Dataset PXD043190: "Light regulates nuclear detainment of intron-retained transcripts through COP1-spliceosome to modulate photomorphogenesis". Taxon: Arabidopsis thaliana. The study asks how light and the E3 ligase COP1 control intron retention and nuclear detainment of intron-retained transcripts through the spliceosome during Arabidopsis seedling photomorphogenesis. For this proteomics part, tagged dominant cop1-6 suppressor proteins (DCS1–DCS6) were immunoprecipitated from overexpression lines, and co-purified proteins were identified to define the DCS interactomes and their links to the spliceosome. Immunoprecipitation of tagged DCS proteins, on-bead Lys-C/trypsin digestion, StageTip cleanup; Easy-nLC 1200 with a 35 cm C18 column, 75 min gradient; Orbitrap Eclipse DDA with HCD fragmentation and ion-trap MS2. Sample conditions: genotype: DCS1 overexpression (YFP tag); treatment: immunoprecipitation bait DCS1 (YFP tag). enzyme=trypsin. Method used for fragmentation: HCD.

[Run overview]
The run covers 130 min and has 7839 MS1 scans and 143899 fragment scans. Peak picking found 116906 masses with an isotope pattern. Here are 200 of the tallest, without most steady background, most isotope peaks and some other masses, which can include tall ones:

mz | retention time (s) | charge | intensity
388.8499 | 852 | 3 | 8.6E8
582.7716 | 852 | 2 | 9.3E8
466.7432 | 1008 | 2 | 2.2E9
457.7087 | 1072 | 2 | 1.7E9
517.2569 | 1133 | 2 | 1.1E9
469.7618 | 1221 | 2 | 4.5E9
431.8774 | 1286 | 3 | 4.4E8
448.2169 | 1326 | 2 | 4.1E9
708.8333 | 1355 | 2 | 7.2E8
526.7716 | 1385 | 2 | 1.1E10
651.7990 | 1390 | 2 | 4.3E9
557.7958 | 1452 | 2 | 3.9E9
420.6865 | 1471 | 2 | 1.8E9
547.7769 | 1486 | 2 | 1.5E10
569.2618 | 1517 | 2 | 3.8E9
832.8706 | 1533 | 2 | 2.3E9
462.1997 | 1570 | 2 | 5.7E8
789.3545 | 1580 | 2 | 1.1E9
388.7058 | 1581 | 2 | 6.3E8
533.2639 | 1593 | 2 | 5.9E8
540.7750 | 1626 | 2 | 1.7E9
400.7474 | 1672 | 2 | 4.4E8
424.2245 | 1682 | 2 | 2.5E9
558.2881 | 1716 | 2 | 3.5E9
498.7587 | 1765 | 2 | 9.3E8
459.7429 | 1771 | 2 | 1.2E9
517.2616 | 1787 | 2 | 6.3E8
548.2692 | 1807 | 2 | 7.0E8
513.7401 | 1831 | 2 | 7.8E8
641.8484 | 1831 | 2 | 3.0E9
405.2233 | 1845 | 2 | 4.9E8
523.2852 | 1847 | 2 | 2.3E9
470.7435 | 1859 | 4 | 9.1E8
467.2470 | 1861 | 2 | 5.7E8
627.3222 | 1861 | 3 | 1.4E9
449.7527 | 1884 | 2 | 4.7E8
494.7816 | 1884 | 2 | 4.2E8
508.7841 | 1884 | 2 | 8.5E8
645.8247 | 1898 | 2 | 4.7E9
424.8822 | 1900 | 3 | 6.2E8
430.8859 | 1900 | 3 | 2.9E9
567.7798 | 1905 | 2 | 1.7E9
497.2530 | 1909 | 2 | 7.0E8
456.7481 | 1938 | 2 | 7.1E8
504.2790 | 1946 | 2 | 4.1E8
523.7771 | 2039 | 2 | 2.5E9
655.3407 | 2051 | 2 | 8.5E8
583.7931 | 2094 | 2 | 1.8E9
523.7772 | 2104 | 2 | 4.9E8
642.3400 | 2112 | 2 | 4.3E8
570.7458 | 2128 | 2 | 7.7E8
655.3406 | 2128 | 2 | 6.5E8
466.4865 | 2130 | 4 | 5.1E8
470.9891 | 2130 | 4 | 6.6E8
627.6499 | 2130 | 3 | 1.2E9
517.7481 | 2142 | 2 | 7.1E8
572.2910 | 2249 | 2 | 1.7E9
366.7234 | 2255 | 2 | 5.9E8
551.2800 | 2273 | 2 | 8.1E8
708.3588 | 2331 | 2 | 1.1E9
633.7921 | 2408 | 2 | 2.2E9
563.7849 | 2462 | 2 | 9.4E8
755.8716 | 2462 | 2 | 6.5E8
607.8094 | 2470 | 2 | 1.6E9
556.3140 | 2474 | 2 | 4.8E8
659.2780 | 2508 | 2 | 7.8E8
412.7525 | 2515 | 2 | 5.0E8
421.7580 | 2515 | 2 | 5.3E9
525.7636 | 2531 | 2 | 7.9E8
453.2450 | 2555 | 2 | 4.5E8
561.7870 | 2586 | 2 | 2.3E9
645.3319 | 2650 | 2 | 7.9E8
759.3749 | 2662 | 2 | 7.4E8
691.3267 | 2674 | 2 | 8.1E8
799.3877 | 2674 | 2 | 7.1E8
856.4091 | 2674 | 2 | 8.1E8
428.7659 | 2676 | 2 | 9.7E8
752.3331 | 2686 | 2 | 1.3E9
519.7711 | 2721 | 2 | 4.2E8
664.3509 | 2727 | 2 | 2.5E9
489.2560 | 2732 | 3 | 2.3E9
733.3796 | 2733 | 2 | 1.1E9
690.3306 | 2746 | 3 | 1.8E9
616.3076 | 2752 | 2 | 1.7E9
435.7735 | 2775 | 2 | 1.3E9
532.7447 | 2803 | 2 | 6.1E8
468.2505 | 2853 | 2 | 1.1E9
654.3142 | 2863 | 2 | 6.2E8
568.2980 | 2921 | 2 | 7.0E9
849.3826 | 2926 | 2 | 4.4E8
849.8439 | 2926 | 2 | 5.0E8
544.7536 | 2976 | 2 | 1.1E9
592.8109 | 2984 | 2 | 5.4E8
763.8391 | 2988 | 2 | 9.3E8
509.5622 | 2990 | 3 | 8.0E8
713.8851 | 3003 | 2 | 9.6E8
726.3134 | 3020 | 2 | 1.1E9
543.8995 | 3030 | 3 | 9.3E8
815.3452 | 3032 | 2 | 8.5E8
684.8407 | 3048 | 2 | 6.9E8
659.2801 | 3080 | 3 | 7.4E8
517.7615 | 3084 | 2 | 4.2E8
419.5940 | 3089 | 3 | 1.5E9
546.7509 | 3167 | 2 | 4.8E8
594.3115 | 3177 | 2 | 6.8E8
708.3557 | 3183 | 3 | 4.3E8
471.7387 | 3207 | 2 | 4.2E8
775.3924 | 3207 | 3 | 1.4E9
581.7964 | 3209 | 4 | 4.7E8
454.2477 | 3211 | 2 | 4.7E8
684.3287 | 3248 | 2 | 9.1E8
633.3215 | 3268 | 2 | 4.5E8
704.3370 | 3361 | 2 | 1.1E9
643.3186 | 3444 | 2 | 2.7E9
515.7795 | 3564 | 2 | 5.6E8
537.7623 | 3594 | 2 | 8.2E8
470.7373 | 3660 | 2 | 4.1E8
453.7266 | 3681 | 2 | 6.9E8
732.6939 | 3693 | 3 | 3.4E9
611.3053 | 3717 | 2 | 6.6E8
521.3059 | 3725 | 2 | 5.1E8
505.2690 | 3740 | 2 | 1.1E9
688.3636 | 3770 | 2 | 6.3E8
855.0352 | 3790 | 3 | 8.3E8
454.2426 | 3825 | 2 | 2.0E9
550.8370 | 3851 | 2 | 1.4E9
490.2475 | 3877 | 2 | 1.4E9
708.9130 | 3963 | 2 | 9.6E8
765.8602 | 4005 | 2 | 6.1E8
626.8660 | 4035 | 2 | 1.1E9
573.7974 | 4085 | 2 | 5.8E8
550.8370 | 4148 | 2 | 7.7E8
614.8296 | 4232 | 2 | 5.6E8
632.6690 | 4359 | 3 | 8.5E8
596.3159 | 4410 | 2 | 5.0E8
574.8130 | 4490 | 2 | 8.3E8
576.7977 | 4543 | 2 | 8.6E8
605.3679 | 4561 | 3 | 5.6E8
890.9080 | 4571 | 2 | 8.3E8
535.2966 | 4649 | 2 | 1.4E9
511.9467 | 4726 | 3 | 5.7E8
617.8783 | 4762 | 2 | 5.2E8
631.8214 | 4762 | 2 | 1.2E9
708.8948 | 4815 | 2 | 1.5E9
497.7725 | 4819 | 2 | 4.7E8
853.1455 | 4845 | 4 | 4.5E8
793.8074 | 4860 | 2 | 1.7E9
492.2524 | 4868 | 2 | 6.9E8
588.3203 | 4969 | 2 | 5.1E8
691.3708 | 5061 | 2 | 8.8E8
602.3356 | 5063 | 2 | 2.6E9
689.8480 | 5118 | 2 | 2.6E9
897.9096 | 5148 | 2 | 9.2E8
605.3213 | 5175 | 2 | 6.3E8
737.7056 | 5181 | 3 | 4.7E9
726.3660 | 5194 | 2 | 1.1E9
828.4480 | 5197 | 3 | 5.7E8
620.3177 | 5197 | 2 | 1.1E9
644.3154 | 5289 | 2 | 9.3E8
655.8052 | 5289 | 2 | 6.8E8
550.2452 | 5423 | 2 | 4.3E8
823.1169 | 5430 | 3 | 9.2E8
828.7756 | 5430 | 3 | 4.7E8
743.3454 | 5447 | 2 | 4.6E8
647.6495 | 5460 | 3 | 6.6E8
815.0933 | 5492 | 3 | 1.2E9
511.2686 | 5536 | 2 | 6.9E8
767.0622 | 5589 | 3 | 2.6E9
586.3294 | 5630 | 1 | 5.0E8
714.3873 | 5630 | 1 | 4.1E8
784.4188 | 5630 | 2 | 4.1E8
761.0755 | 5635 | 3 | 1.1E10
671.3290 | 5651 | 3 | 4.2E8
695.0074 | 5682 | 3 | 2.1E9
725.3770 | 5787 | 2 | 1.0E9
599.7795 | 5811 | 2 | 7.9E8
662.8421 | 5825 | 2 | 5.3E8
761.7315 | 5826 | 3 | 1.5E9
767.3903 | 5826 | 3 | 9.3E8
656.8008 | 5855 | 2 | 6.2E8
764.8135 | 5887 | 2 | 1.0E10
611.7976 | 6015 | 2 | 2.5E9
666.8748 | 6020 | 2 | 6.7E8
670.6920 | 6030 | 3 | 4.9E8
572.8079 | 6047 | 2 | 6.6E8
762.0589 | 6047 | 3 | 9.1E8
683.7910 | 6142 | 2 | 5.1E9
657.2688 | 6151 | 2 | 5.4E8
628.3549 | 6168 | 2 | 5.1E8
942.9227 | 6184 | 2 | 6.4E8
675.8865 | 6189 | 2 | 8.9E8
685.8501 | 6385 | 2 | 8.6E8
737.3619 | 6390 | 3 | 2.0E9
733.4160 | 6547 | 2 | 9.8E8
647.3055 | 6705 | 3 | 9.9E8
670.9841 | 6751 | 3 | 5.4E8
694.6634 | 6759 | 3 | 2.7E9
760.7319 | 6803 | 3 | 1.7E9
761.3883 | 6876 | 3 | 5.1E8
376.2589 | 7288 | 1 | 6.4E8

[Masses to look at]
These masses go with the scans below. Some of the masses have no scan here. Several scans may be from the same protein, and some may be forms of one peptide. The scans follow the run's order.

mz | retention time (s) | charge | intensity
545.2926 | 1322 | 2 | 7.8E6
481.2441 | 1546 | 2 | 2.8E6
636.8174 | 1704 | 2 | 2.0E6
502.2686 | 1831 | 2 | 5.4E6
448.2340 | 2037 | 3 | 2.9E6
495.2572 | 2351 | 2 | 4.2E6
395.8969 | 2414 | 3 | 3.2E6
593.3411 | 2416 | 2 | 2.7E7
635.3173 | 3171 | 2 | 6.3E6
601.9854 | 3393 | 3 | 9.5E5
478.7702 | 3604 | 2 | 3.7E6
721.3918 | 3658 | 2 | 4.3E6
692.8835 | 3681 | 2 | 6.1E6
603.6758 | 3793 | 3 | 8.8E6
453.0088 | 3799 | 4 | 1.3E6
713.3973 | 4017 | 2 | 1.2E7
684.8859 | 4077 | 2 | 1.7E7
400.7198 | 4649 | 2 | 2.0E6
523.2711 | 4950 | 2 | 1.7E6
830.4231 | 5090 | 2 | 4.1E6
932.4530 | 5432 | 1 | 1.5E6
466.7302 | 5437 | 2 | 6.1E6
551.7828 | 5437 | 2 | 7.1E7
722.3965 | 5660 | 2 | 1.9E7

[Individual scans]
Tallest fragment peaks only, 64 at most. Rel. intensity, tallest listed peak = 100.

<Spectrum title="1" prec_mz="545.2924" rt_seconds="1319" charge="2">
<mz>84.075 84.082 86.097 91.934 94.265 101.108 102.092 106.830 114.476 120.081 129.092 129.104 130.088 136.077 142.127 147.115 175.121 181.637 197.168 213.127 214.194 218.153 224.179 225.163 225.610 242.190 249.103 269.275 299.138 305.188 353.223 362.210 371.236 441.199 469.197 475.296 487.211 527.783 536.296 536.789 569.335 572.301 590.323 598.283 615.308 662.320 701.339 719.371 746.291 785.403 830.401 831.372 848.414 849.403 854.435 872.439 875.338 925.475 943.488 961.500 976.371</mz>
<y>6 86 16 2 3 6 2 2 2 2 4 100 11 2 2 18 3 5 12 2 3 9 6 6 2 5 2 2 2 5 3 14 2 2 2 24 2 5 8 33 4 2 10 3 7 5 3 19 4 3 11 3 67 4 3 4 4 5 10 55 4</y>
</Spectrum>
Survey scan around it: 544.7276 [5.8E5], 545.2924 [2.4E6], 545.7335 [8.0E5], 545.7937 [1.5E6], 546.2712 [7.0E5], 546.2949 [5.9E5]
Top hit: KLEEDLGSAK
Probability correct: 0.99
Could also be: n/a
Source protein: MAR-binding filament-like protein 1 (MFP1, Q9LW85)
Peak annotations: [(84.082, "imm. K-NH3"), (86.097, "imm. L/I"), (101.108, "a1"), (129.104, "y1-H2O"), (130.088, "y1-NH3"), (147.115, "y1"), (214.194, "a2"), (218.153, "y2"), (224.179, "b2-H2O"), (225.163, "b2-NH3"), (242.190, "b2"), (305.188, "y3"), (353.223, "b3-H2O"), (362.210, "y4"), (371.236, "b3"), (475.296, "y5"), (487.211, "int LEED"), (536.296, "p-H2O++"), (536.789, "p-NH3++"), (590.323, "y6"), (598.283, "b5-NH3"), (615.308, "b5"), (719.371, "y7"), (830.401, "y8-H2O"), (848.414, "y8"), (854.435, "b8-H2O"), (872.439, "b8"), (925.475, "b9-H2O"), (943.488, "b9"), (961.500, "y9")]

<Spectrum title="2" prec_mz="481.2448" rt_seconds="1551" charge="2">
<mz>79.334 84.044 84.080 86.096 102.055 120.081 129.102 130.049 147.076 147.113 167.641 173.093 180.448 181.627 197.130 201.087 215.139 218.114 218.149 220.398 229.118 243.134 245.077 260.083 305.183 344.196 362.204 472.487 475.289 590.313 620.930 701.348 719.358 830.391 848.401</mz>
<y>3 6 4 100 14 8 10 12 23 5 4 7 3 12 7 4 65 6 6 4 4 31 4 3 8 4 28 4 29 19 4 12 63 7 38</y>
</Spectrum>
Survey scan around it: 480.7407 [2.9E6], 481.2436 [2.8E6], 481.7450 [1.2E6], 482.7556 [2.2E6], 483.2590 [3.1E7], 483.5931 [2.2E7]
Against scan 1, the neutral mass is about 128.10 Da lighter. Shared peaks include that scan's y1, y2, y3, y4, y5, y6, y7 and y8. Shifted by that mass: that scan's b3 to 243.134 (b2 here).
Top hit: LEEDLGSAK
Probability correct: 0.99
Could also be: n/a
Source protein: MAR-binding filament-like protein 1 (MFP1, Q9LW85)
Peak annotations: [(84.044, "imm. E-H2O"), (84.080, "imm. K-NH3"), (86.096, "imm. L/I"), (102.055, "imm. E"), (129.102, "y1-H2O"), (147.113, "y1"), (173.093, "y4-NH3++"), (215.139, "a2"), (218.149, "y2"), (229.118, "int DL"), (243.134, "b2"), (245.077, "int ED"), (305.183, "y3"), (344.196, "y4-H2O"), (362.204, "y4"), (475.289, "y5"), (590.313, "y6"), (701.348, "y7-H2O"), (719.358, "y7"), (830.391, "y8-H2O"), (848.401, "y8")]

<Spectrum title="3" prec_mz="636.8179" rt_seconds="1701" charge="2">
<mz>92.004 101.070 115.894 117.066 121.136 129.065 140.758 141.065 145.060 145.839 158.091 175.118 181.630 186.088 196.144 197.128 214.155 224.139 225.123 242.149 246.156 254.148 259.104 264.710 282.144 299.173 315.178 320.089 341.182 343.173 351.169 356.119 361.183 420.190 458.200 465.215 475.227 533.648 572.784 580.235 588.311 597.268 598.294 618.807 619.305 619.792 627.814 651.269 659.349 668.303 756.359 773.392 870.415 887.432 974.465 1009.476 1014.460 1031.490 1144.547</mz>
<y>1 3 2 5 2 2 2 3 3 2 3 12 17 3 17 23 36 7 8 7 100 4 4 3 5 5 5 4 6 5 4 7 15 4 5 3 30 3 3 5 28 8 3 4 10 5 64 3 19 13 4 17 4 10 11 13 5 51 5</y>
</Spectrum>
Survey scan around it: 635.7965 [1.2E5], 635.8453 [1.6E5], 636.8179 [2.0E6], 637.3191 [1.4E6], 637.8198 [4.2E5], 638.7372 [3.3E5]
Top hit: QLGSNNALNN[Deamidated]AR
Probability correct: 0.99
Could also be: n/a
Source protein: Small ribosomal subunit protein uS5c (rps5, P93014)
Peak annotations: [(101.070, "a1"), (117.066, "int GS-CO"), (145.060, "int GS"), (158.091, "y1-NH3"), (175.118, "y1"), (186.088, "int NA"), (214.155, "a2"), (224.139, "b2-H2O"), (225.123, "b2-NH3"), (242.149, "b2"), (246.156, "y2"), (259.104, "int GSN"), (282.144, "b3-NH3"), (299.173, "b3"), (343.173, "y3-H2O"), (361.183, "y3"), (458.200, "y4-NH3"), (475.227, "y4"), (572.784, "y11++"), (588.311, "y5"), (597.268, "b6-NH3"), (627.814, "p-H2O++"), (659.349, "y6"), (668.303, "b7-NH3"), (756.359, "y7-NH3"), (773.392, "y7"), (870.415, "y8-NH3"), (887.432, "y8"), (974.465, "y9"), (1009.476, "b10-H2O"), (1014.460, "y10-NH3"), (1031.490, "y10")]

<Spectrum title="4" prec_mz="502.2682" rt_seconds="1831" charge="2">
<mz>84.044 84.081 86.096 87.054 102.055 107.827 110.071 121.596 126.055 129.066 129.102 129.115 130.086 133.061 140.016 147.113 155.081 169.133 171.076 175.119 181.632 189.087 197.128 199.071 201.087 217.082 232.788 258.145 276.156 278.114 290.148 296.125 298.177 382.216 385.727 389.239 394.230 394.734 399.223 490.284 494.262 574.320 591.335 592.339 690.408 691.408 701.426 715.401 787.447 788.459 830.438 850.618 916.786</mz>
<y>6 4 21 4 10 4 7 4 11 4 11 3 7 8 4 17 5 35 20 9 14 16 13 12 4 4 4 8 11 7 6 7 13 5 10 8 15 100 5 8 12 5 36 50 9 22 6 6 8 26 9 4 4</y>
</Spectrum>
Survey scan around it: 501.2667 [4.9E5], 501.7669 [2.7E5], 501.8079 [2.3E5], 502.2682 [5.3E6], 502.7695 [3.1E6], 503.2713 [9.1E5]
Top hit: ESPVTTIEK
Probability correct: 0.99
Could also be: n/a
Source protein: protein SLOW GREEN 1, chloroplastic (SG1, Q9LS48)
Peak annotations: [(84.044, "imm. E-H2O"), (84.081, "imm. K-NH3"), (86.096, "imm. L/I"), (102.055, "a1"), (129.102, "y1-H2O"), (130.086, "y1-NH3"), (147.113, "y1"), (189.087, "a2"), (199.071, "b2-H2O"), (217.082, "b2"), (258.145, "y2-H2O"), (276.156, "y2"), (296.125, "b3-H2O"), (298.177, "int PVT"), (389.239, "y3"), (394.230, "y7++"), (399.223, "int PVTT"), (490.284, "y4"), (591.335, "y5"), (690.408, "y6"), (787.447, "y7")]

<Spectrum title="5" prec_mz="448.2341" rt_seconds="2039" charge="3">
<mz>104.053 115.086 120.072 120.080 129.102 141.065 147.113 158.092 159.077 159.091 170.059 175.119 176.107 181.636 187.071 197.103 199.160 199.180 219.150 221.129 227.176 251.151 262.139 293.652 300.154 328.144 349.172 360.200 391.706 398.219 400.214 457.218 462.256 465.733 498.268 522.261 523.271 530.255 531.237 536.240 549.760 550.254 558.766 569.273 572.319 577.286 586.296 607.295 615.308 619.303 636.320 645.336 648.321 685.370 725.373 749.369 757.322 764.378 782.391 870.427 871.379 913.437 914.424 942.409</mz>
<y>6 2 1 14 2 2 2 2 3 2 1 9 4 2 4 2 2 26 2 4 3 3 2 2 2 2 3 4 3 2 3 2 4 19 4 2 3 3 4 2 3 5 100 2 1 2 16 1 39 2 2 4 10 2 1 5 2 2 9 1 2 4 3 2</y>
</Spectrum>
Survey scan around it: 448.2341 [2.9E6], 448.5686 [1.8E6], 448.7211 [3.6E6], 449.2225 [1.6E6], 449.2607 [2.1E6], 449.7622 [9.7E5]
Top hit: LLGEMGRPENAR
Probability correct: 0.99
Could also be: n/a
Source protein: protein SLOW GREEN 1, chloroplastic (SG1, Q9LS48)
Peak annotations: [(104.053, "imm. M"), (158.092, "y1-NH3"), (159.077, "int GE-CO"), (175.119, "y1"), (187.071, "int GE"), (199.180, "a2"), (227.176, "b2"), (293.652, "y5++"), (300.154, "int LGE"), (360.200, "y3"), (400.214, "y7++"), (457.218, "y8-NH3++"), (465.733, "y8++"), (530.255, "y9++"), (549.760, "y10-H2O++"), (550.254, "y10-NH3++"), (558.766, "y10++"), (569.273, "y5-NH3"), (586.296, "y5"), (615.308, "y11++"), (725.373, "y6-NH3"), (782.391, "y7-NH3"), (913.437, "y8-NH3")]
Apparently also in the isolation window: FTADLSDK (2+), giving y1 147.113, y2 262.139, y3 349.172, y4 462.256, y5 577.286, y6 648.321, y7 749.369

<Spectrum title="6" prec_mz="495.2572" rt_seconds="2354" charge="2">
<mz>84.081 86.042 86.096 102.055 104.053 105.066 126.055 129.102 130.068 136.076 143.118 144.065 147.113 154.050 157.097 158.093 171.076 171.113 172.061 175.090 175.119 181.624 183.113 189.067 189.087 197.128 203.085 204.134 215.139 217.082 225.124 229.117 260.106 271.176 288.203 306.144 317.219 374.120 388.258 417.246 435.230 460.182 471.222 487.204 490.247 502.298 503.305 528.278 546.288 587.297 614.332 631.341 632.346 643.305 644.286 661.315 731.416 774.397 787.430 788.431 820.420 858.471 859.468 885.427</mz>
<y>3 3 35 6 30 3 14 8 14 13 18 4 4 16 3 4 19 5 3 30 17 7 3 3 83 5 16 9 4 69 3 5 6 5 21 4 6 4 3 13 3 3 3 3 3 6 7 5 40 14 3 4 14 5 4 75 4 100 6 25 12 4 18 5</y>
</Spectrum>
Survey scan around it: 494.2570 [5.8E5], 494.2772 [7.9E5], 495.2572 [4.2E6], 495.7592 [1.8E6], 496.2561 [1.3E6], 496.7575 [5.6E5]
Top hit: MAGVENALGK
Probability correct: 0.99
Could also be: n/a
Source protein: Small ribosomal subunit protein uS5c (rps5, P93014)
Peak annotations: [(84.081, "imm. K-NH3"), (86.096, "imm. L/I"), (102.055, "imm. E"), (104.053, "imm. M"), (129.102, "y1-H2O"), (147.113, "y1"), (175.090, "a2"), (203.085, "b2"), (204.134, "y2"), (260.106, "b3"), (317.219, "y3"), (388.258, "y4"), (502.298, "y5"), (631.341, "y6"), (787.430, "y8"), (858.471, "y9")]

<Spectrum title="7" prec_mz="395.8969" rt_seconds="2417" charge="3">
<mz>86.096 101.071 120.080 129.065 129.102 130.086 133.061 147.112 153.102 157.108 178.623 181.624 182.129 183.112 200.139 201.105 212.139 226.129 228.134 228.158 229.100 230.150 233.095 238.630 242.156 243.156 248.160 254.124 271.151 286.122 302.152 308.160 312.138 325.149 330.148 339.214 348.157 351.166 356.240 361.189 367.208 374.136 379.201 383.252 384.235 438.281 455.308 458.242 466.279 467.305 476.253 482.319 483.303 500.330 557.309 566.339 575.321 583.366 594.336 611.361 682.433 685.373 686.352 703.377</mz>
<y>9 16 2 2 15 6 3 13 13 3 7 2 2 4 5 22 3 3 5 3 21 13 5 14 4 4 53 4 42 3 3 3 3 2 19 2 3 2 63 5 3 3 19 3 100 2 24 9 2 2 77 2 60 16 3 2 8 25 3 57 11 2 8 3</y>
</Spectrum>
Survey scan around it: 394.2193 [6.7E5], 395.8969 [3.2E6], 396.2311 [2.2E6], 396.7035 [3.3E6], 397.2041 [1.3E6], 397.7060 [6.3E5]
Top hit: RNIVQVPMTK
Probability correct: 0.99
Could also be: n/a
Source protein: Small ribosomal subunit protein uS5c (rps5, P93014)
Peak annotations: [(86.096, "imm. L/I"), (101.071, "imm. Q"), (129.102, "y1-H2O"), (130.086, "y1-NH3"), (147.112, "y1"), (200.139, "int NI-CO"), (201.105, "int PM-CO"), (228.134, "int NI"), (229.100, "int PM"), (230.150, "y2-H2O"), (233.095, "int MT"), (238.630, "y4++"), (242.156, "b4++"), (243.156, "a2"), (248.160, "y2"), (254.124, "b2-NH3"), (271.151, "b2"), (312.138, "int PMT-H2O"), (330.148, "int PMT"), (356.240, "a3"), (361.189, "y3-H2O"), (367.208, "b3-NH3"), (379.201, "y3"), (384.235, "b3"), (455.308, "a4"), (458.242, "y4-H2O"), (466.279, "b4-NH3"), (476.253, "y4"), (483.303, "b4"), (557.309, "y5-H2O"), (575.321, "y5"), (583.366, "a5"), (594.336, "b5-NH3"), (611.361, "b5"), (685.373, "y6-H2O"), (686.352, "y6-NH3"), (703.377, "y6")]

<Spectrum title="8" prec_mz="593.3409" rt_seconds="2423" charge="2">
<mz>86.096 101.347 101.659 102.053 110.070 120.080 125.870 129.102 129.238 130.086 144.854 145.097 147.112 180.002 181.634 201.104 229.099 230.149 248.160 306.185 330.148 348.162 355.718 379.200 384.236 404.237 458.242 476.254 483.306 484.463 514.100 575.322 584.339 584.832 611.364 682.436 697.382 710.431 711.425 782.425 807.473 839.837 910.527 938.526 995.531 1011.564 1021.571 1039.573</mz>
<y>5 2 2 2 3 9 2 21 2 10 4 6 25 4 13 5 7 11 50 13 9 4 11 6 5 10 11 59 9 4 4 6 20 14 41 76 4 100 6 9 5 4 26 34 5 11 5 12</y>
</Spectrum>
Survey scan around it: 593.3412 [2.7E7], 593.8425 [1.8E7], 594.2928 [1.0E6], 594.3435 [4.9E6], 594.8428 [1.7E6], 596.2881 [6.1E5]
Same neutral mass as scan 7, in a different charge state and at about the same time. The peaks in common include that scan's b3, b4, b5, y1, y2, y3, y4 and y5.
Top hit: RNIVQVPMTK
Probability correct: 0.99
Could also be: n/a
Source protein: Small ribosomal subunit protein uS5c (rps5, P93014)
Peak annotations: [(86.096, "imm. L/I"), (129.102, "y1-H2O"), (130.086, "y1-NH3"), (147.112, "y1"), (201.104, "int PM-CO"), (229.099, "int PM"), (230.149, "y2-H2O"), (248.160, "y2"), (306.185, "b5++"), (330.148, "int PMT"), (355.718, "b6++"), (379.200, "y3"), (384.236, "b3"), (458.242, "y4-H2O"), (476.254, "y4"), (483.306, "b4"), (575.322, "y5"), (584.339, "p-H2O++"), (584.832, "p-NH3++"), (611.364, "b5"), (682.436, "a6"), (710.431, "b6"), (910.527, "a8"), (938.526, "b8"), (1011.564, "y9-H2O"), (1021.571, "b9-H2O"), (1039.573, "b9")]

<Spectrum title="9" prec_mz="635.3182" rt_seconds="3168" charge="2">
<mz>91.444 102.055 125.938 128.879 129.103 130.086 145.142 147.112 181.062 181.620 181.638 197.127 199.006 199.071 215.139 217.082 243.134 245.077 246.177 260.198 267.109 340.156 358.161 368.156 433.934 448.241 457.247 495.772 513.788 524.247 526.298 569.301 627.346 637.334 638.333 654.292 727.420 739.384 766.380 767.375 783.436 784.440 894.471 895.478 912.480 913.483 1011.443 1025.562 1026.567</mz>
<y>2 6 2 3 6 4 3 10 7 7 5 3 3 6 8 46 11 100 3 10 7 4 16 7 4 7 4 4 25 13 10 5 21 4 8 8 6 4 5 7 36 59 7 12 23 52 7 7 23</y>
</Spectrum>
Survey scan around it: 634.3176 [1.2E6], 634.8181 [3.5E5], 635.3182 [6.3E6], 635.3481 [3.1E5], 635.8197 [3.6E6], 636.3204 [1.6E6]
Top hit: DELEGVTHELK
Probability correct: 0.99
Could also be: n/a
Source protein: MAR-binding filament-like protein 1 (MFP1, Q9LW85)
Peak annotations: [(102.055, "imm. E"), (129.103, "y1-H2O"), (130.086, "y1-NH3"), (147.112, "y1"), (215.139, "int EL-CO"), (217.082, "a2"), (243.134, "int EL"), (245.077, "b2"), (260.198, "y2"), (267.109, "int HE"), (358.161, "b3"), (368.156, "int THE"), (526.298, "y4"), (627.346, "y5"), (783.436, "y7"), (894.471, "y8-H2O"), (912.480, "y8"), (1025.562, "y9")]

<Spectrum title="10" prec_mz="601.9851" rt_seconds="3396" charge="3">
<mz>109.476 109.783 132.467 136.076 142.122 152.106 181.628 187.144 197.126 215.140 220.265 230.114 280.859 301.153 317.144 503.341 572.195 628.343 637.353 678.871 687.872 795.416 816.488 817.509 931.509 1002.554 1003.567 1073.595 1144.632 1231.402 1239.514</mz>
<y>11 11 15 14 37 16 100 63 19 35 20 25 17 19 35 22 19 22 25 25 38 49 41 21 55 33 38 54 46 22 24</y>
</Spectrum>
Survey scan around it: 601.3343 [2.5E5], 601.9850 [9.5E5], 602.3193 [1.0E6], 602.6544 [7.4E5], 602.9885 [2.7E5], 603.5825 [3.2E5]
Top hit: LTSETQAAADAELISRK
Probability correct: 0.90
Could also be: n/a
Source protein: MAR-binding filament-like protein 1 (MFP1, Q9LW85)
Peak annotations: [(187.144, "a2"), (197.126, "b2-H2O"), (215.140, "b2"), (230.114, "int TQ"), (301.153, "int TQA"), (628.343, "y12-NH3++"), (678.871, "y13-NH3++"), (795.416, "y15++"), (816.488, "y7"), (931.509, "y8"), (1002.554, "y9"), (1073.595, "y10"), (1144.632, "y11")]

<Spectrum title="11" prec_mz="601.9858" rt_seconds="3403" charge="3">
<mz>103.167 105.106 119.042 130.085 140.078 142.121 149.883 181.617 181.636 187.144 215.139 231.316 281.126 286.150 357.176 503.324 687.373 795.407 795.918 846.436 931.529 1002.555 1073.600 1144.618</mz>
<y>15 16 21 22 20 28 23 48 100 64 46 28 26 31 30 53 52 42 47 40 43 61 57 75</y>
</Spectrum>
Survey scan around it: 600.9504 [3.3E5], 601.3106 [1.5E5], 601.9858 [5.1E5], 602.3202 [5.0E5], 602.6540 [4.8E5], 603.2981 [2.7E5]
The same precursor as scan 10 and at about the same time. Shared peaks include that scan's b2, y8, y9, y10, y11 and y15++.
Top hit: LTSETQAAADAELISRK
Probability correct: 0.90
Could also be: n/a
Source protein: MAR-binding filament-like protein 1 (MFP1, Q9LW85)
Peak annotations: [(130.085, "y1-NH3"), (187.144, "a2"), (215.139, "b2"), (503.324, "y4"), (687.373, "y13++"), (795.407, "y15++"), (931.529, "y8"), (1002.555, "y9"), (1073.600, "y10"), (1144.618, "y11")]

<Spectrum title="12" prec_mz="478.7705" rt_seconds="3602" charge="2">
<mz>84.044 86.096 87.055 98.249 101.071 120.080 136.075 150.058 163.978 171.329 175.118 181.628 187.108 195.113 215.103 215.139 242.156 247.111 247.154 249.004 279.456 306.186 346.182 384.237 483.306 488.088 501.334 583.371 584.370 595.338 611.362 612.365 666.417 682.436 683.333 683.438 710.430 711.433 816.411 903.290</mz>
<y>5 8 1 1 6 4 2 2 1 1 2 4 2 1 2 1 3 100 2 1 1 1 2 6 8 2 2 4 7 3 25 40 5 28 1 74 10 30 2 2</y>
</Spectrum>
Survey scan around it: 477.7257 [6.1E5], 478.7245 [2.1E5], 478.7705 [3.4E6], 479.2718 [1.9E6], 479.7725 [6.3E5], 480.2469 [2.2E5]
Against scan 8, this peptide measures about 229.14 Da lighter. Recurring here: scan 8's b3, b4, b5, b5++ and b6. Shifted by that mass: that scan's y3 to 150.058 (y1 here), y4 to 247.111 (y2 here), y5 to 346.182 (y3 here).
Top hit: RNIVQVPM
Probability correct: 0.95
Could also be: n/a
Source protein: Small ribosomal subunit protein uS5c (rps5, P93014)
Peak annotations: [(84.044, "imm. Q-NH3"), (86.096, "imm. L/I"), (87.055, "imm. N"), (101.071, "imm. Q"), (150.058, "y1"), (242.156, "b4++"), (247.111, "y2"), (306.186, "b5++"), (346.182, "y3"), (384.237, "b3"), (483.306, "b4"), (583.371, "a5"), (611.362, "b5"), (682.436, "a6"), (710.430, "b6")]

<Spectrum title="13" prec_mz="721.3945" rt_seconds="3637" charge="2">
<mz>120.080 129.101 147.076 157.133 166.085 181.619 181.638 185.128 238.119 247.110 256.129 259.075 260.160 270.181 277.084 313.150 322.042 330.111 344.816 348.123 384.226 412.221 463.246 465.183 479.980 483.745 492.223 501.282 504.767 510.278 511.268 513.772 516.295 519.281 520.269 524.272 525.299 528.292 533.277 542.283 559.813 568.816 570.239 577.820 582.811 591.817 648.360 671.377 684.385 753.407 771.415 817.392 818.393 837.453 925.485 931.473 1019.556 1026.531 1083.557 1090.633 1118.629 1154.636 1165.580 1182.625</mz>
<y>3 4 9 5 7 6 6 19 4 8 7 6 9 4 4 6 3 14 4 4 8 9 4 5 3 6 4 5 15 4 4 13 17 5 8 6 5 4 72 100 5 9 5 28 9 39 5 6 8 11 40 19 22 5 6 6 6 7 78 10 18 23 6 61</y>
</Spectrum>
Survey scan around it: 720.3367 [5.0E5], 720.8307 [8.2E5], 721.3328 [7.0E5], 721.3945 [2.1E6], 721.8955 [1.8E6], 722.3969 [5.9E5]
Top hit: VM[Oxidation]LRPASPGTGVIAG
Probability correct: 0.99
Could also be: n/a
Source protein: Small ribosomal subunit protein uS5c (rps5, P93014)
Peak annotations: [(147.076, "y2"), (157.133, "int IA-CO"), (185.128, "int IA"), (238.119, "int PAS-H2O"), (247.110, "b2"), (256.129, "int PAS"), (260.160, "y3"), (270.181, "int GVI"), (313.150, "int ASPG"), (463.246, "b9++"), (504.767, "b10-H2O++"), (513.772, "b10++"), (516.295, "b4"), (525.299, "int PGTGVI"), (533.277, "b11-H2O++"), (542.283, "b11++"), (582.811, "b12-H2O++"), (591.817, "b12++"), (648.360, "b13++"), (671.377, "y8"), (684.385, "b6"), (753.407, "b7-H2O"), (771.415, "b7"), (925.485, "b9"), (1019.556, "b11-CH4SO"), (1026.531, "b10"), (1083.557, "b11"), (1118.629, "b12-CH4SO"), (1154.636, "a12"), (1182.625, "b12")]

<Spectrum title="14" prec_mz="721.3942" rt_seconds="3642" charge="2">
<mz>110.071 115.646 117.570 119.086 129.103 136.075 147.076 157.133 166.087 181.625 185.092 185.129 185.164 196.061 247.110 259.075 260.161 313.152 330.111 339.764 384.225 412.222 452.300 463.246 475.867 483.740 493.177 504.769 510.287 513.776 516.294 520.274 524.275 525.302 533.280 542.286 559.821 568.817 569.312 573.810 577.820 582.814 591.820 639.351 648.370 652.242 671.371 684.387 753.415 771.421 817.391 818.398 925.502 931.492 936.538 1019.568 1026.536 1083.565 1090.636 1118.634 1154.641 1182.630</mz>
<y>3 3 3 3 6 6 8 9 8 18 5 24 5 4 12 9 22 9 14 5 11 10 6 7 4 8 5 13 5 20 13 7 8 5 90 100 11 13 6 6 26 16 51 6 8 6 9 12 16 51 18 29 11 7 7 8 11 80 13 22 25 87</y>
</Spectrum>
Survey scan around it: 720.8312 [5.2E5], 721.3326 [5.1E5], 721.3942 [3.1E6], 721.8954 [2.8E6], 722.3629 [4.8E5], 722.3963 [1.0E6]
The same precursor as scan 13 and at about the same time. Shared peaks include that scan's b11, b11++, b12, b12++, b13++, y2, y3 and y8.
Top hit: VM[Oxidation]LRPASPGTGVIAG
Probability correct: 0.99
Could also be: n/a
Source protein: Small ribosomal subunit protein uS5c (rps5, P93014)
Peak annotations: [(147.076, "y2"), (157.133, "int IA-CO"), (185.092, "int SP"), (185.129, "int IA"), (247.110, "b2"), (260.161, "y3"), (313.152, "int ASPG"), (412.222, "int PGTGV"), (452.300, "b4-CH4SO"), (463.246, "b9++"), (504.769, "b10-H2O++"), (513.776, "b10++"), (516.294, "b4"), (525.302, "int PGTGVI"), (533.280, "b11-H2O++"), (542.286, "b11++"), (582.814, "b12-H2O++"), (591.820, "b12++"), (639.351, "b13-H2O++"), (648.370, "b13++"), (671.371, "y8"), (684.387, "b6"), (753.415, "b7-H2O"), (771.421, "b7"), (925.502, "b9"), (1019.568, "b11-CH4SO"), (1026.536, "b10"), (1083.565, "b11"), (1118.634, "b12-CH4SO"), (1154.641, "a12"), (1182.630, "b12")]

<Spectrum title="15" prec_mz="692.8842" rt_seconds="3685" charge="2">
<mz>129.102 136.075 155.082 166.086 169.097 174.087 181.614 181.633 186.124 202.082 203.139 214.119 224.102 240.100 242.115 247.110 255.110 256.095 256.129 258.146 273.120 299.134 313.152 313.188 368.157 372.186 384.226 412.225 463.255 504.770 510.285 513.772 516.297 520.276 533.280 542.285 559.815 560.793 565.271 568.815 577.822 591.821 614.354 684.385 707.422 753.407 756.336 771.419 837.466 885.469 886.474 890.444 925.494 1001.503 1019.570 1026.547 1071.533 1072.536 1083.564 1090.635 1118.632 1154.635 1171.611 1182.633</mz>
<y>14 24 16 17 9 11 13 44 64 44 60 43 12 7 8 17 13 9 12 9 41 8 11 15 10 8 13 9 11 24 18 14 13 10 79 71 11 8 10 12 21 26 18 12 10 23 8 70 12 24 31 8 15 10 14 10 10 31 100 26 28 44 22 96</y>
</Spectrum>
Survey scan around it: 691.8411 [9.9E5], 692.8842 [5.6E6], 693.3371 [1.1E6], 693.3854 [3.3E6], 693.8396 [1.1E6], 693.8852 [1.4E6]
Compared with scan 14, the neutral mass is about 57.02 Da lighter. Shared peaks include scan 14's b9, b9++, b10, b10++, b11, b11++, b12 and b12++. Moved by the same mass: that scan's y3 to 203.139 (y2 here), y8 to 614.354 (y7 here).
Top hit: VM[Oxidation]LRPASPGTGVIA
Probability correct: 0.99
Could also be: n/a
Source protein: Small ribosomal subunit protein uS5c (rps5, P93014)
Peak annotations: [(155.082, "int PG"), (169.097, "int PA"), (203.139, "y2"), (224.102, "int SPG-H2O"), (242.115, "int SPG"), (247.110, "b2"), (256.129, "int PAS"), (258.146, "int TGV"), (313.152, "int ASPG"), (463.255, "b9++"), (504.770, "b10-H2O++"), (513.772, "b10++"), (516.297, "b4"), (533.280, "b11-H2O++"), (542.285, "b11++"), (591.821, "b12++"), (614.354, "y7"), (684.385, "b6"), (707.422, "b7-CH4SO"), (753.407, "b7-H2O"), (771.419, "b7"), (925.494, "b9"), (1019.570, "b11-CH4SO"), (1026.547, "b10"), (1083.564, "b11"), (1118.632, "b12-CH4SO"), (1154.635, "a12"), (1182.633, "b12")]

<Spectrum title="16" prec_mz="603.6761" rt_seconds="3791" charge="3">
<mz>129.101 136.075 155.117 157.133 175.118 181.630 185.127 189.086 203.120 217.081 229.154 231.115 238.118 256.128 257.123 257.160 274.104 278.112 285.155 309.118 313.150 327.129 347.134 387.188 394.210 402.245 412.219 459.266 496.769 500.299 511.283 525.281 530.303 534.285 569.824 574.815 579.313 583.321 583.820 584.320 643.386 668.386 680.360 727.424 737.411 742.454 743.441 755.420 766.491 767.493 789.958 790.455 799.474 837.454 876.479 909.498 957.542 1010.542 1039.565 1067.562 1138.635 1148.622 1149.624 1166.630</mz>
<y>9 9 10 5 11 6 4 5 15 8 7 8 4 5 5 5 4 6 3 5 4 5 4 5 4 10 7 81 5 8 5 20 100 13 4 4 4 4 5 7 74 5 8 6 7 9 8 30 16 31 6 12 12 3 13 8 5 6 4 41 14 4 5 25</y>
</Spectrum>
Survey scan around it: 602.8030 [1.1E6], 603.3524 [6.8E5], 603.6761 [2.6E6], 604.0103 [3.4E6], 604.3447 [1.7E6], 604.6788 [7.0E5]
Top hit: VMLRPASPGTGVIAGGAVR
Probability correct: 0.99
Could also be: n/a
Source protein: Small ribosomal subunit protein uS5c (rps5, P93014)
Peak annotations: [(157.133, "int IA-CO"), (175.118, "y1"), (185.127, "int IA"), (203.120, "a2"), (231.115, "b2"), (238.118, "int PAS-H2O"), (256.128, "int PAS"), (257.123, "int AGGA"), (257.160, "y2-NH3"), (285.155, "int GGAV"), (313.150, "int ASPG"), (402.245, "y4"), (412.219, "int PGTGV"), (459.266, "y5"), (496.769, "b10-H2O++"), (500.299, "b4"), (525.281, "b11-H2O++"), (530.303, "y6"), (534.285, "b11++"), (574.815, "b12-H2O++"), (583.820, "b12++"), (584.320, "b12++ 13C"), (643.386, "y7"), (668.386, "b6"), (727.424, "a7"), (737.411, "b7-H2O"), (742.454, "y8"), (755.420, "b7"), (789.958, "y17++"), (799.474, "y9"), (909.498, "b9"), (957.542, "y11"), (1010.542, "b10"), (1039.565, "a11"), (1067.562, "b11"), (1138.635, "a12"), (1148.622, "b12-H2O"), (1149.624, "b12-H2O 13C"), (1166.630, "b12")]

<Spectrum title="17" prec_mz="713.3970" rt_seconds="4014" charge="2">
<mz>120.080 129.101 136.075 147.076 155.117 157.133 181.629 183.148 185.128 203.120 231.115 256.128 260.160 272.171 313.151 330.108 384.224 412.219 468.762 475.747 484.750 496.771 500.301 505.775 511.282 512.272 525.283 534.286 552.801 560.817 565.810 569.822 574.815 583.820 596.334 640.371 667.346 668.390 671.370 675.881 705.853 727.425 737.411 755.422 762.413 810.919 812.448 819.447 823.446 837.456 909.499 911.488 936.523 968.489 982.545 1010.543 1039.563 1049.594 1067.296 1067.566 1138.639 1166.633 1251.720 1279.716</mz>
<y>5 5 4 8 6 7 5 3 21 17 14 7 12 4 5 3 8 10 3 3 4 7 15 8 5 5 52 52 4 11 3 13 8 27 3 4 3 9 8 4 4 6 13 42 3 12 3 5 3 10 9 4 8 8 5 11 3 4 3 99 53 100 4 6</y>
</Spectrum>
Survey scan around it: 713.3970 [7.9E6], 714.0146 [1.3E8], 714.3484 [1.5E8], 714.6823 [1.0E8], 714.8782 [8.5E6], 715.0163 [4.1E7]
Against scan 14, this peptide measures about 15.99 Da lighter. Recurring here: scan 14's y2, y3 and y8. Shifted by that mass: that scan's b2 to 231.115, b4 to 500.301, b6 to 668.390, b7 to 755.422, b9 to 909.499.
Top hit: VMLRPASPGTGVIAG
Probability correct: 0.99
Could also be: n/a
Source protein: Small ribosomal subunit protein uS5c (rps5, P93014)
Peak annotations: [(147.076, "y2"), (157.133, "int IA-CO"), (185.128, "int IA"), (203.120, "a2"), (231.115, "b2"), (256.128, "int PAS"), (260.160, "y3"), (313.151, "int ASPG"), (412.219, "int PGTGV"), (496.771, "b10-H2O++"), (500.301, "b4"), (505.775, "b10++"), (525.283, "b11-H2O++"), (534.286, "b11++"), (574.815, "b12-H2O++"), (583.820, "b12++"), (668.390, "b6"), (671.370, "y8"), (675.881, "b14++"), (727.425, "a7"), (737.411, "b7-H2O"), (755.422, "b7"), (909.499, "b9"), (982.545, "a10"), (1010.543, "b10"), (1039.563, "a11"), (1067.566, "b11"), (1138.639, "a12"), (1166.633, "b12"), (1251.720, "a13"), (1279.716, "b13")]

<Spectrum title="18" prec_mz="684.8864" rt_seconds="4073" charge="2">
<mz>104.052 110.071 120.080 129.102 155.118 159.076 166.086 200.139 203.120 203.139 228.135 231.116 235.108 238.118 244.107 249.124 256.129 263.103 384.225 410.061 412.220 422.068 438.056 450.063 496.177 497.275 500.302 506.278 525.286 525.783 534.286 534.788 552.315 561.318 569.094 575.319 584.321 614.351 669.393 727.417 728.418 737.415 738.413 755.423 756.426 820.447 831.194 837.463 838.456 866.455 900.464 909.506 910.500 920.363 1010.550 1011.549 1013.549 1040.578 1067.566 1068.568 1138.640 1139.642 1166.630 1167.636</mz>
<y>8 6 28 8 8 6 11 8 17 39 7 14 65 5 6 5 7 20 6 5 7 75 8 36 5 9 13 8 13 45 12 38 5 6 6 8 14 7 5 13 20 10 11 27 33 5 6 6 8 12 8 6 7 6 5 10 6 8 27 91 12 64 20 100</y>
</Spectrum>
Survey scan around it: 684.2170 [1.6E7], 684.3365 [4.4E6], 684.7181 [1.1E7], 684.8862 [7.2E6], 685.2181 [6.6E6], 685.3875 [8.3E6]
Against scan 15, the neutral mass is about 16.00 Da lighter. The peaks in common include that scan's y2 and y7. Moved by the same mass: scan 15's b2 to 231.116, b4 to 500.302, b7 to 755.423, b9 to 909.506, b10 to 1010.550.
Top hit: VMLRPASPGTGVIA
Probability correct: 0.99
Could also be: n/a
Source protein: Small ribosomal subunit protein uS5c (rps5, P93014)
Peak annotations: [(104.052, "imm. M"), (203.120, "a2"), (203.139, "y2"), (231.116, "b2"), (238.118, "int PAS-H2O"), (256.129, "int PAS"), (412.220, "int PGTGV"), (500.302, "b4"), (525.286, "b11-H2O++"), (534.286, "b11++"), (561.318, "y12-NH3++"), (614.351, "y7"), (737.415, "b7-H2O"), (755.423, "b7"), (909.506, "b9"), (1010.550, "b10"), (1067.566, "b11"), (1138.640, "a12"), (1166.630, "b12")]

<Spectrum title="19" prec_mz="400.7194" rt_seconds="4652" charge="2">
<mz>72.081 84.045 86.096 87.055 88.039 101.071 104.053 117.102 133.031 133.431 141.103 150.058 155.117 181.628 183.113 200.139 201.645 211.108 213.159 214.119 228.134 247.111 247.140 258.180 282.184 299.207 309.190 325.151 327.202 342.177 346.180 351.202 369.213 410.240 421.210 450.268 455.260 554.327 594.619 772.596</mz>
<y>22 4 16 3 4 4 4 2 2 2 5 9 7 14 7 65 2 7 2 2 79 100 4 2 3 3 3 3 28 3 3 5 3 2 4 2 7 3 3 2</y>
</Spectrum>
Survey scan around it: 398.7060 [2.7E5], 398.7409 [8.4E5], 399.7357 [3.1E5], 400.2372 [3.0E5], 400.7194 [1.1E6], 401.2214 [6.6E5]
Against scan 12, this peptide measures about 156.10 Da lighter. Recurring here: scan 12's y1, y2 and y3. Shifted by that mass: that scan's b3 to 228.134 (b2 here), b4 to 327.202 (b3 here), b5 to 455.260 (b4 here), b6 to 554.327 (b5 here).
Top hit: NIVQVPM
Probability correct: 0.95
Could also be: n/a
Source protein: Small ribosomal subunit protein uS5c (rps5, P93014)
Peak annotations: [(72.081, "imm. V"), (84.045, "imm. Q-NH3"), (86.096, "imm. L/I"), (87.055, "a1"), (101.071, "imm. Q"), (104.053, "imm. M"), (150.058, "y1"), (200.139, "a2"), (211.108, "b2-NH3"), (213.159, "int IV"), (228.134, "b2"), (247.111, "y2"), (299.207, "a3"), (309.190, "b3-H2O"), (327.202, "b3"), (346.180, "y3"), (455.260, "b4"), (554.327, "b5")]

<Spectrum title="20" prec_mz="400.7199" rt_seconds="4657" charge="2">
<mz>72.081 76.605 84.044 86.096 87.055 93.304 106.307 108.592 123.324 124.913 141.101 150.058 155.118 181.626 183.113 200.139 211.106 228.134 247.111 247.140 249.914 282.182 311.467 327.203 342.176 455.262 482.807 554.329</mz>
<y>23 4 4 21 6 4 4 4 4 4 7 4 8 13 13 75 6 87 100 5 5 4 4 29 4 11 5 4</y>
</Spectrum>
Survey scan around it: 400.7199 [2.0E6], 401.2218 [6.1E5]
Same precursor as scan 19 and at about the same time. The peaks in common include that scan's b2, b3, b4, b5, y1 and y2.
Top hit: NIVQVPM
Probability correct: 0.95
Could also be: n/a
Source protein: Small ribosomal subunit protein uS5c (rps5, P93014)
Peak annotations: [(72.081, "imm. V"), (84.044, "imm. Q-NH3"), (86.096, "imm. L/I"), (87.055, "a1"), (150.058, "y1"), (200.139, "a2"), (211.106, "b2-NH3"), (228.134, "b2"), (247.111, "y2"), (327.203, "b3"), (455.262, "b4"), (554.329, "b5")]

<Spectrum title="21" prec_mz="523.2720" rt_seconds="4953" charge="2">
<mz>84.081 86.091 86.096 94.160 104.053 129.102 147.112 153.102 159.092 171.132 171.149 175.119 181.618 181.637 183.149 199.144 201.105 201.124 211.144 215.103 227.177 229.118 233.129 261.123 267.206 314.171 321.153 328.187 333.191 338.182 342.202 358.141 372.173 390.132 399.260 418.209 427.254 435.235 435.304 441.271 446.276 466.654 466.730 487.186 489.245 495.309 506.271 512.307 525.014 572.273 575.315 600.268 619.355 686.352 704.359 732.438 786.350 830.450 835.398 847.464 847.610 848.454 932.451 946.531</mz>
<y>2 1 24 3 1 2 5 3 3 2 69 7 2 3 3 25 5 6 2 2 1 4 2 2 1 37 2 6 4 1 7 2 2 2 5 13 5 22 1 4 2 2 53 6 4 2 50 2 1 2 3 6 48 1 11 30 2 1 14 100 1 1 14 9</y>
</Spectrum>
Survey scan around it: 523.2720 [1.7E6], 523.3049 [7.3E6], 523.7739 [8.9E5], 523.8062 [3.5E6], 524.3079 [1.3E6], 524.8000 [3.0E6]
Top hit: IPMEELWK
Probability correct: 0.99
Could also be: n/a
Source protein: Small ribosomal subunit protein uS5c (rps5, P93014)
Peak annotations: [(84.081, "imm. K-NH3"), (86.096, "imm. L/I"), (104.053, "imm. M"), (129.102, "y1-H2O"), (147.112, "y1"), (159.092, "imm. W"), (183.149, "a2"), (211.144, "b2"), (333.191, "y2"), (358.141, "int PME"), (372.173, "int EEL"), (390.132, "int MEE"), (446.276, "y3"), (466.730, "y7++"), (487.186, "int PMEE"), (572.273, "a5"), (575.315, "y4"), (600.268, "b5"), (686.352, "y5-H2O"), (704.359, "y5"), (786.350, "int PMEELW"), (835.398, "y6"), (932.451, "y7")]

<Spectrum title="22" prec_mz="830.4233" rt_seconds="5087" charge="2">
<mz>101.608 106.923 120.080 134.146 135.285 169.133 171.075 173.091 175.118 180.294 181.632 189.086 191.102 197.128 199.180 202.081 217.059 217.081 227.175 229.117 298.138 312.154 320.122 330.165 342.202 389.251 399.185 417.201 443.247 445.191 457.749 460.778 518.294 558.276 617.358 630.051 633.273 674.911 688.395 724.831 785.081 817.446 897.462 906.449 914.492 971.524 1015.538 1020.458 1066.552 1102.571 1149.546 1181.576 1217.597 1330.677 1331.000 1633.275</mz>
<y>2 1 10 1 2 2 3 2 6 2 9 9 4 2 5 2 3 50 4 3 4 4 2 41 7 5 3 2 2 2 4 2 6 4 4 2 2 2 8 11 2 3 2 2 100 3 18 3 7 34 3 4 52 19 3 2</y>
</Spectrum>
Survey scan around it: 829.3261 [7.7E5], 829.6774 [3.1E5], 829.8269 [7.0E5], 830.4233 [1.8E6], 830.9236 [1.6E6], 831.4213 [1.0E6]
Top hit: SELLDSTPEAVETLR
Probability correct: 0.99
Could also be: n/a
Source protein: protein SLOW GREEN 1, chloroplastic (SG1, Q9LS48)
Peak annotations: [(175.118, "y1"), (189.086, "a2"), (199.180, "int LL-CO"), (217.081, "b2"), (227.175, "int LL"), (229.117, "int LD"), (298.138, "int PEA"), (312.154, "b3-H2O"), (330.165, "b3"), (342.202, "int LLD"), (389.251, "y3"), (399.185, "int TPEA"), (443.247, "b4"), (457.749, "y8++"), (518.294, "y4"), (558.276, "b5"), (617.358, "y5"), (688.395, "y6"), (817.446, "y7"), (897.462, "y8-NH3"), (914.492, "y8"), (1015.538, "y9"), (1102.571, "y10"), (1217.597, "y11"), (1330.677, "y12")]

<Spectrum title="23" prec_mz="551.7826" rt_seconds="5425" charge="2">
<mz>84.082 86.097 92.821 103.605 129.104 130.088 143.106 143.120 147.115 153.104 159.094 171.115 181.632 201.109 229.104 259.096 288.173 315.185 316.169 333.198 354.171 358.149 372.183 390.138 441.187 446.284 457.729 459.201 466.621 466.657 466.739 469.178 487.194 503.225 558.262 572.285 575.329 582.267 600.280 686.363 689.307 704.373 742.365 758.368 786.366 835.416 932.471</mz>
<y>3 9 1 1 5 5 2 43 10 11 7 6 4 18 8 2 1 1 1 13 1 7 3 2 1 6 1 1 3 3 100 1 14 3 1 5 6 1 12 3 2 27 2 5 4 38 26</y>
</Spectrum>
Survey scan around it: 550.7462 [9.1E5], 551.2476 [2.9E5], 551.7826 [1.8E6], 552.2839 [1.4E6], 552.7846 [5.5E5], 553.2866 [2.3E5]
Compared with scan 21, the neutral mass is about 57.02 Da heavier. The peaks in common include that scan's y1, y2, y3, y4, y5, y6, y7 and y7++.
Top hit: GIPMEELWK
Probability correct: 0.99
Could also be: n/a
Source protein: Small ribosomal subunit protein uS5c (rps5, P93014)
Peak annotations: [(84.082, "imm. K-NH3"), (86.097, "imm. L/I"), (129.104, "y1-H2O"), (130.088, "y1-NH3"), (143.120, "a2"), (147.115, "y1"), (153.104, "b2-H2O"), (159.094, "imm. W"), (171.115, "b2"), (201.109, "int PM-CO"), (229.104, "int PM"), (259.096, "int EE"), (315.185, "y2-H2O"), (316.169, "y2-NH3"), (333.198, "y2"), (354.171, "int EEL-H2O"), (358.149, "int PME"), (372.183, "int EEL"), (390.138, "int MEE"), (446.284, "y3"), (457.729, "y7-H2O++"), (466.739, "y7++"), (487.194, "int PMEE"), (503.225, "int MEEL"), (558.262, "int EELW"), (575.329, "y4"), (600.280, "int PMEEL"), (686.363, "y5-H2O"), (704.373, "y5"), (786.366, "int PMEELW"), (835.416, "y6"), (932.471, "y7")]

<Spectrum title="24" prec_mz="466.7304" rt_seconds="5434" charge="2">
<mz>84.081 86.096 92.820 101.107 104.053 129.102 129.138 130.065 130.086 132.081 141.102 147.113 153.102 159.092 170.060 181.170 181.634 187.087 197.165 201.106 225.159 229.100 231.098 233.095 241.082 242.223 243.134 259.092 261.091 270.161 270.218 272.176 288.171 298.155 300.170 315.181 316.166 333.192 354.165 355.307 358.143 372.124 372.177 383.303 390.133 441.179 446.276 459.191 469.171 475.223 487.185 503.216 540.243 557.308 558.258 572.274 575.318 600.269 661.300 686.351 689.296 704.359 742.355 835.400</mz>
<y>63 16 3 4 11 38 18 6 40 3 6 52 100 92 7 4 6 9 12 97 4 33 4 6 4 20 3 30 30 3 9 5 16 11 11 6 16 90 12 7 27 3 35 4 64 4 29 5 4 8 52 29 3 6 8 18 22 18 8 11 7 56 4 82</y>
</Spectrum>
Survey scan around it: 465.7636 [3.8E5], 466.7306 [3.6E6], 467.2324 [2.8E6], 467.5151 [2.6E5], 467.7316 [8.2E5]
Relative to scan 21, the neutral mass is about 113.08 Da lighter. Shared peaks include scan 21's y1, y2, y3, y4, y5 and y6. Shifted by that mass: that scan's b5 to 487.185 (b4 here).
Top hit: PMEELWK
Probability correct: 0.99
Could also be: n/a
Source protein: Small ribosomal subunit protein uS5c (rps5, P93014)
Peak annotations: [(84.081, "imm. K-NH3"), (86.096, "imm. L/I"), (101.107, "imm. K"), (104.053, "imm. M"), (129.102, "y1-H2O"), (130.086, "y1-NH3"), (147.113, "y1"), (159.092, "imm. W"), (201.106, "a2"), (229.100, "b2"), (231.098, "int EE-CO"), (233.095, "int ME-CO"), (241.082, "int EE-H2O"), (243.134, "int EL"), (259.092, "int EE"), (261.091, "int ME"), (272.176, "int LW-CO"), (300.170, "int LW"), (315.181, "y2-H2O"), (316.166, "y2-NH3"), (333.192, "y2"), (354.165, "int EEL-H2O"), (358.143, "b3"), (372.124, "int MEE-H2O"), (372.177, "int EEL"), (390.133, "int MEE"), (446.276, "y3"), (459.191, "a4"), (469.171, "b4-H2O"), (487.185, "b4"), (503.216, "int MEEL"), (557.308, "y4-H2O"), (558.258, "int EELW"), (572.274, "a5"), (575.318, "y4"), (600.269, "b5"), (686.351, "y5-H2O"), (704.359, "y5"), (835.400, "y6")]

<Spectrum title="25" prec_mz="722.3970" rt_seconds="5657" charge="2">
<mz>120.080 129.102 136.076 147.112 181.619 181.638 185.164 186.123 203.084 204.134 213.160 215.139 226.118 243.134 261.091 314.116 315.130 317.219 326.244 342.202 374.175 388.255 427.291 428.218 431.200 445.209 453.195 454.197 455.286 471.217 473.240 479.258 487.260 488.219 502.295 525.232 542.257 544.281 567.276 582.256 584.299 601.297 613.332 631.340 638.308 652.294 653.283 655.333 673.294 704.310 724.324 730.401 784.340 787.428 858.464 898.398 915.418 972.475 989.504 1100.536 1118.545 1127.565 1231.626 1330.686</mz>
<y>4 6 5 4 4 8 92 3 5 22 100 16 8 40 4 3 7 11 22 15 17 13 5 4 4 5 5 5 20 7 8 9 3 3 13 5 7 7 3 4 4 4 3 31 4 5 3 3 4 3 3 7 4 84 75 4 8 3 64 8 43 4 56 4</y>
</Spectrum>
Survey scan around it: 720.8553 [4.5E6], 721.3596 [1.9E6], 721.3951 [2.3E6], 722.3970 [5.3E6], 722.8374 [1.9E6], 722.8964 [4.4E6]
Against scan 6, the neutral mass is about 454.28 Da heavier. Recurring here: that scan's y1, y2, y3, y4, y5, y6, y8 and y9.
Top hit: IVLEMAGVENALGK
Probability correct: 0.99
Could also be: n/a
Source protein: Small ribosomal subunit protein uS5c (rps5, P93014)
Peak annotations: [(129.102, "y1-H2O"), (147.112, "y1"), (185.164, "a2"), (186.123, "y2-H2O"), (203.084, "int MA"), (204.134, "y2"), (213.160, "b2"), (215.139, "int LE-CO"), (243.134, "int LE"), (261.091, "int EM"), (315.130, "int ENA"), (317.219, "y3"), (326.244, "b3"), (342.202, "int VLE"), (374.175, "int LEM"), (388.255, "y4"), (427.291, "a4"), (445.209, "int LEMA"), (455.286, "b4"), (473.240, "int VLEM"), (502.295, "y5"), (613.332, "y6-H2O"), (631.340, "y6"), (730.401, "y7"), (787.428, "y8"), (858.464, "y9"), (972.475, "y10-NH3"), (989.504, "y10"), (1100.536, "y11-H2O"), (1118.545, "y11"), (1127.565, "b11"), (1231.626, "y12"), (1330.686, "y13")]

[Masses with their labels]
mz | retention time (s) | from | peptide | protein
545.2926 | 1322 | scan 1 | KLEEDLGSAK | MFP1
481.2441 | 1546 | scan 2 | LEEDLGSAK | MFP1
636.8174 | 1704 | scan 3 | QLGSNNALNN[Deamidated]AR | rps5
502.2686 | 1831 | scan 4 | ESPVTTIEK | SG1
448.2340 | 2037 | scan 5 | LLGEMGRPENAR | SG1
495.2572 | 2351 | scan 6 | MAGVENALGK | rps5
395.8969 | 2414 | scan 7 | RNIVQVPMTK | rps5
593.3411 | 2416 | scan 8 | RNIVQVPMTK | rps5
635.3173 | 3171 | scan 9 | DELEGVTHELK | MFP1
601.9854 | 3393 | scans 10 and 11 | LTSETQAAADAELISRK | MFP1
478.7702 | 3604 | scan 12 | RNIVQVPM | rps5
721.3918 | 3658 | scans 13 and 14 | VM[Oxidation]LRPASPGTGVIAG | rps5
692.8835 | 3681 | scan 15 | VM[Oxidation]LRPASPGTGVIA | rps5
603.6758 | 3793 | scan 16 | VMLRPASPGTGVIAGGAVR | rps5
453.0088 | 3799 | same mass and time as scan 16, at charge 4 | VMLRPASPGTGVIAGGAVR | rps5
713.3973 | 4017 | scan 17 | VMLRPASPGTGVIAG | rps5
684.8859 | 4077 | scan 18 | VMLRPASPGTGVIA | rps5
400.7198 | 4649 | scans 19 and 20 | NIVQVPM | rps5
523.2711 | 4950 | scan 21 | IPMEELWK | rps5
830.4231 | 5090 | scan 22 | SELLDSTPEAVETLR | SG1
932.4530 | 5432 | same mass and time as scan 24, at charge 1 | PMEELWK | rps5
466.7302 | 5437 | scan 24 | PMEELWK | rps5
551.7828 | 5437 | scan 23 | GIPMEELWK | rps5
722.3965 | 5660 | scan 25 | IVLEMAGVENALGK | rps5

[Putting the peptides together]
- Scans 1, 2, 9, 10 and 11: 4 peptides of MAR-binding filament-like protein 1 (MFP1, Q9LW85). These scans cover residues 374-390, 522-532 and 673-682 of its 726 residues.
- Scans 3, 6, 7, 8, 12, 13, 14, 15, 16, 17, 18, 19, 20, 21, 23, 24 and 25: 12 peptides of Small ribosomal subunit protein uS5c (rps5, P93014). These scans cover residues 205-214, 231-275 and 295-303 of its 303 residues.
- Scans 4, 5 and 22: 3 peptides of protein SLOW GREEN 1, chloroplastic (SG1, Q9LS48). These scans cover residues 83-91, 108-122 and 161-172 of its 316 residues.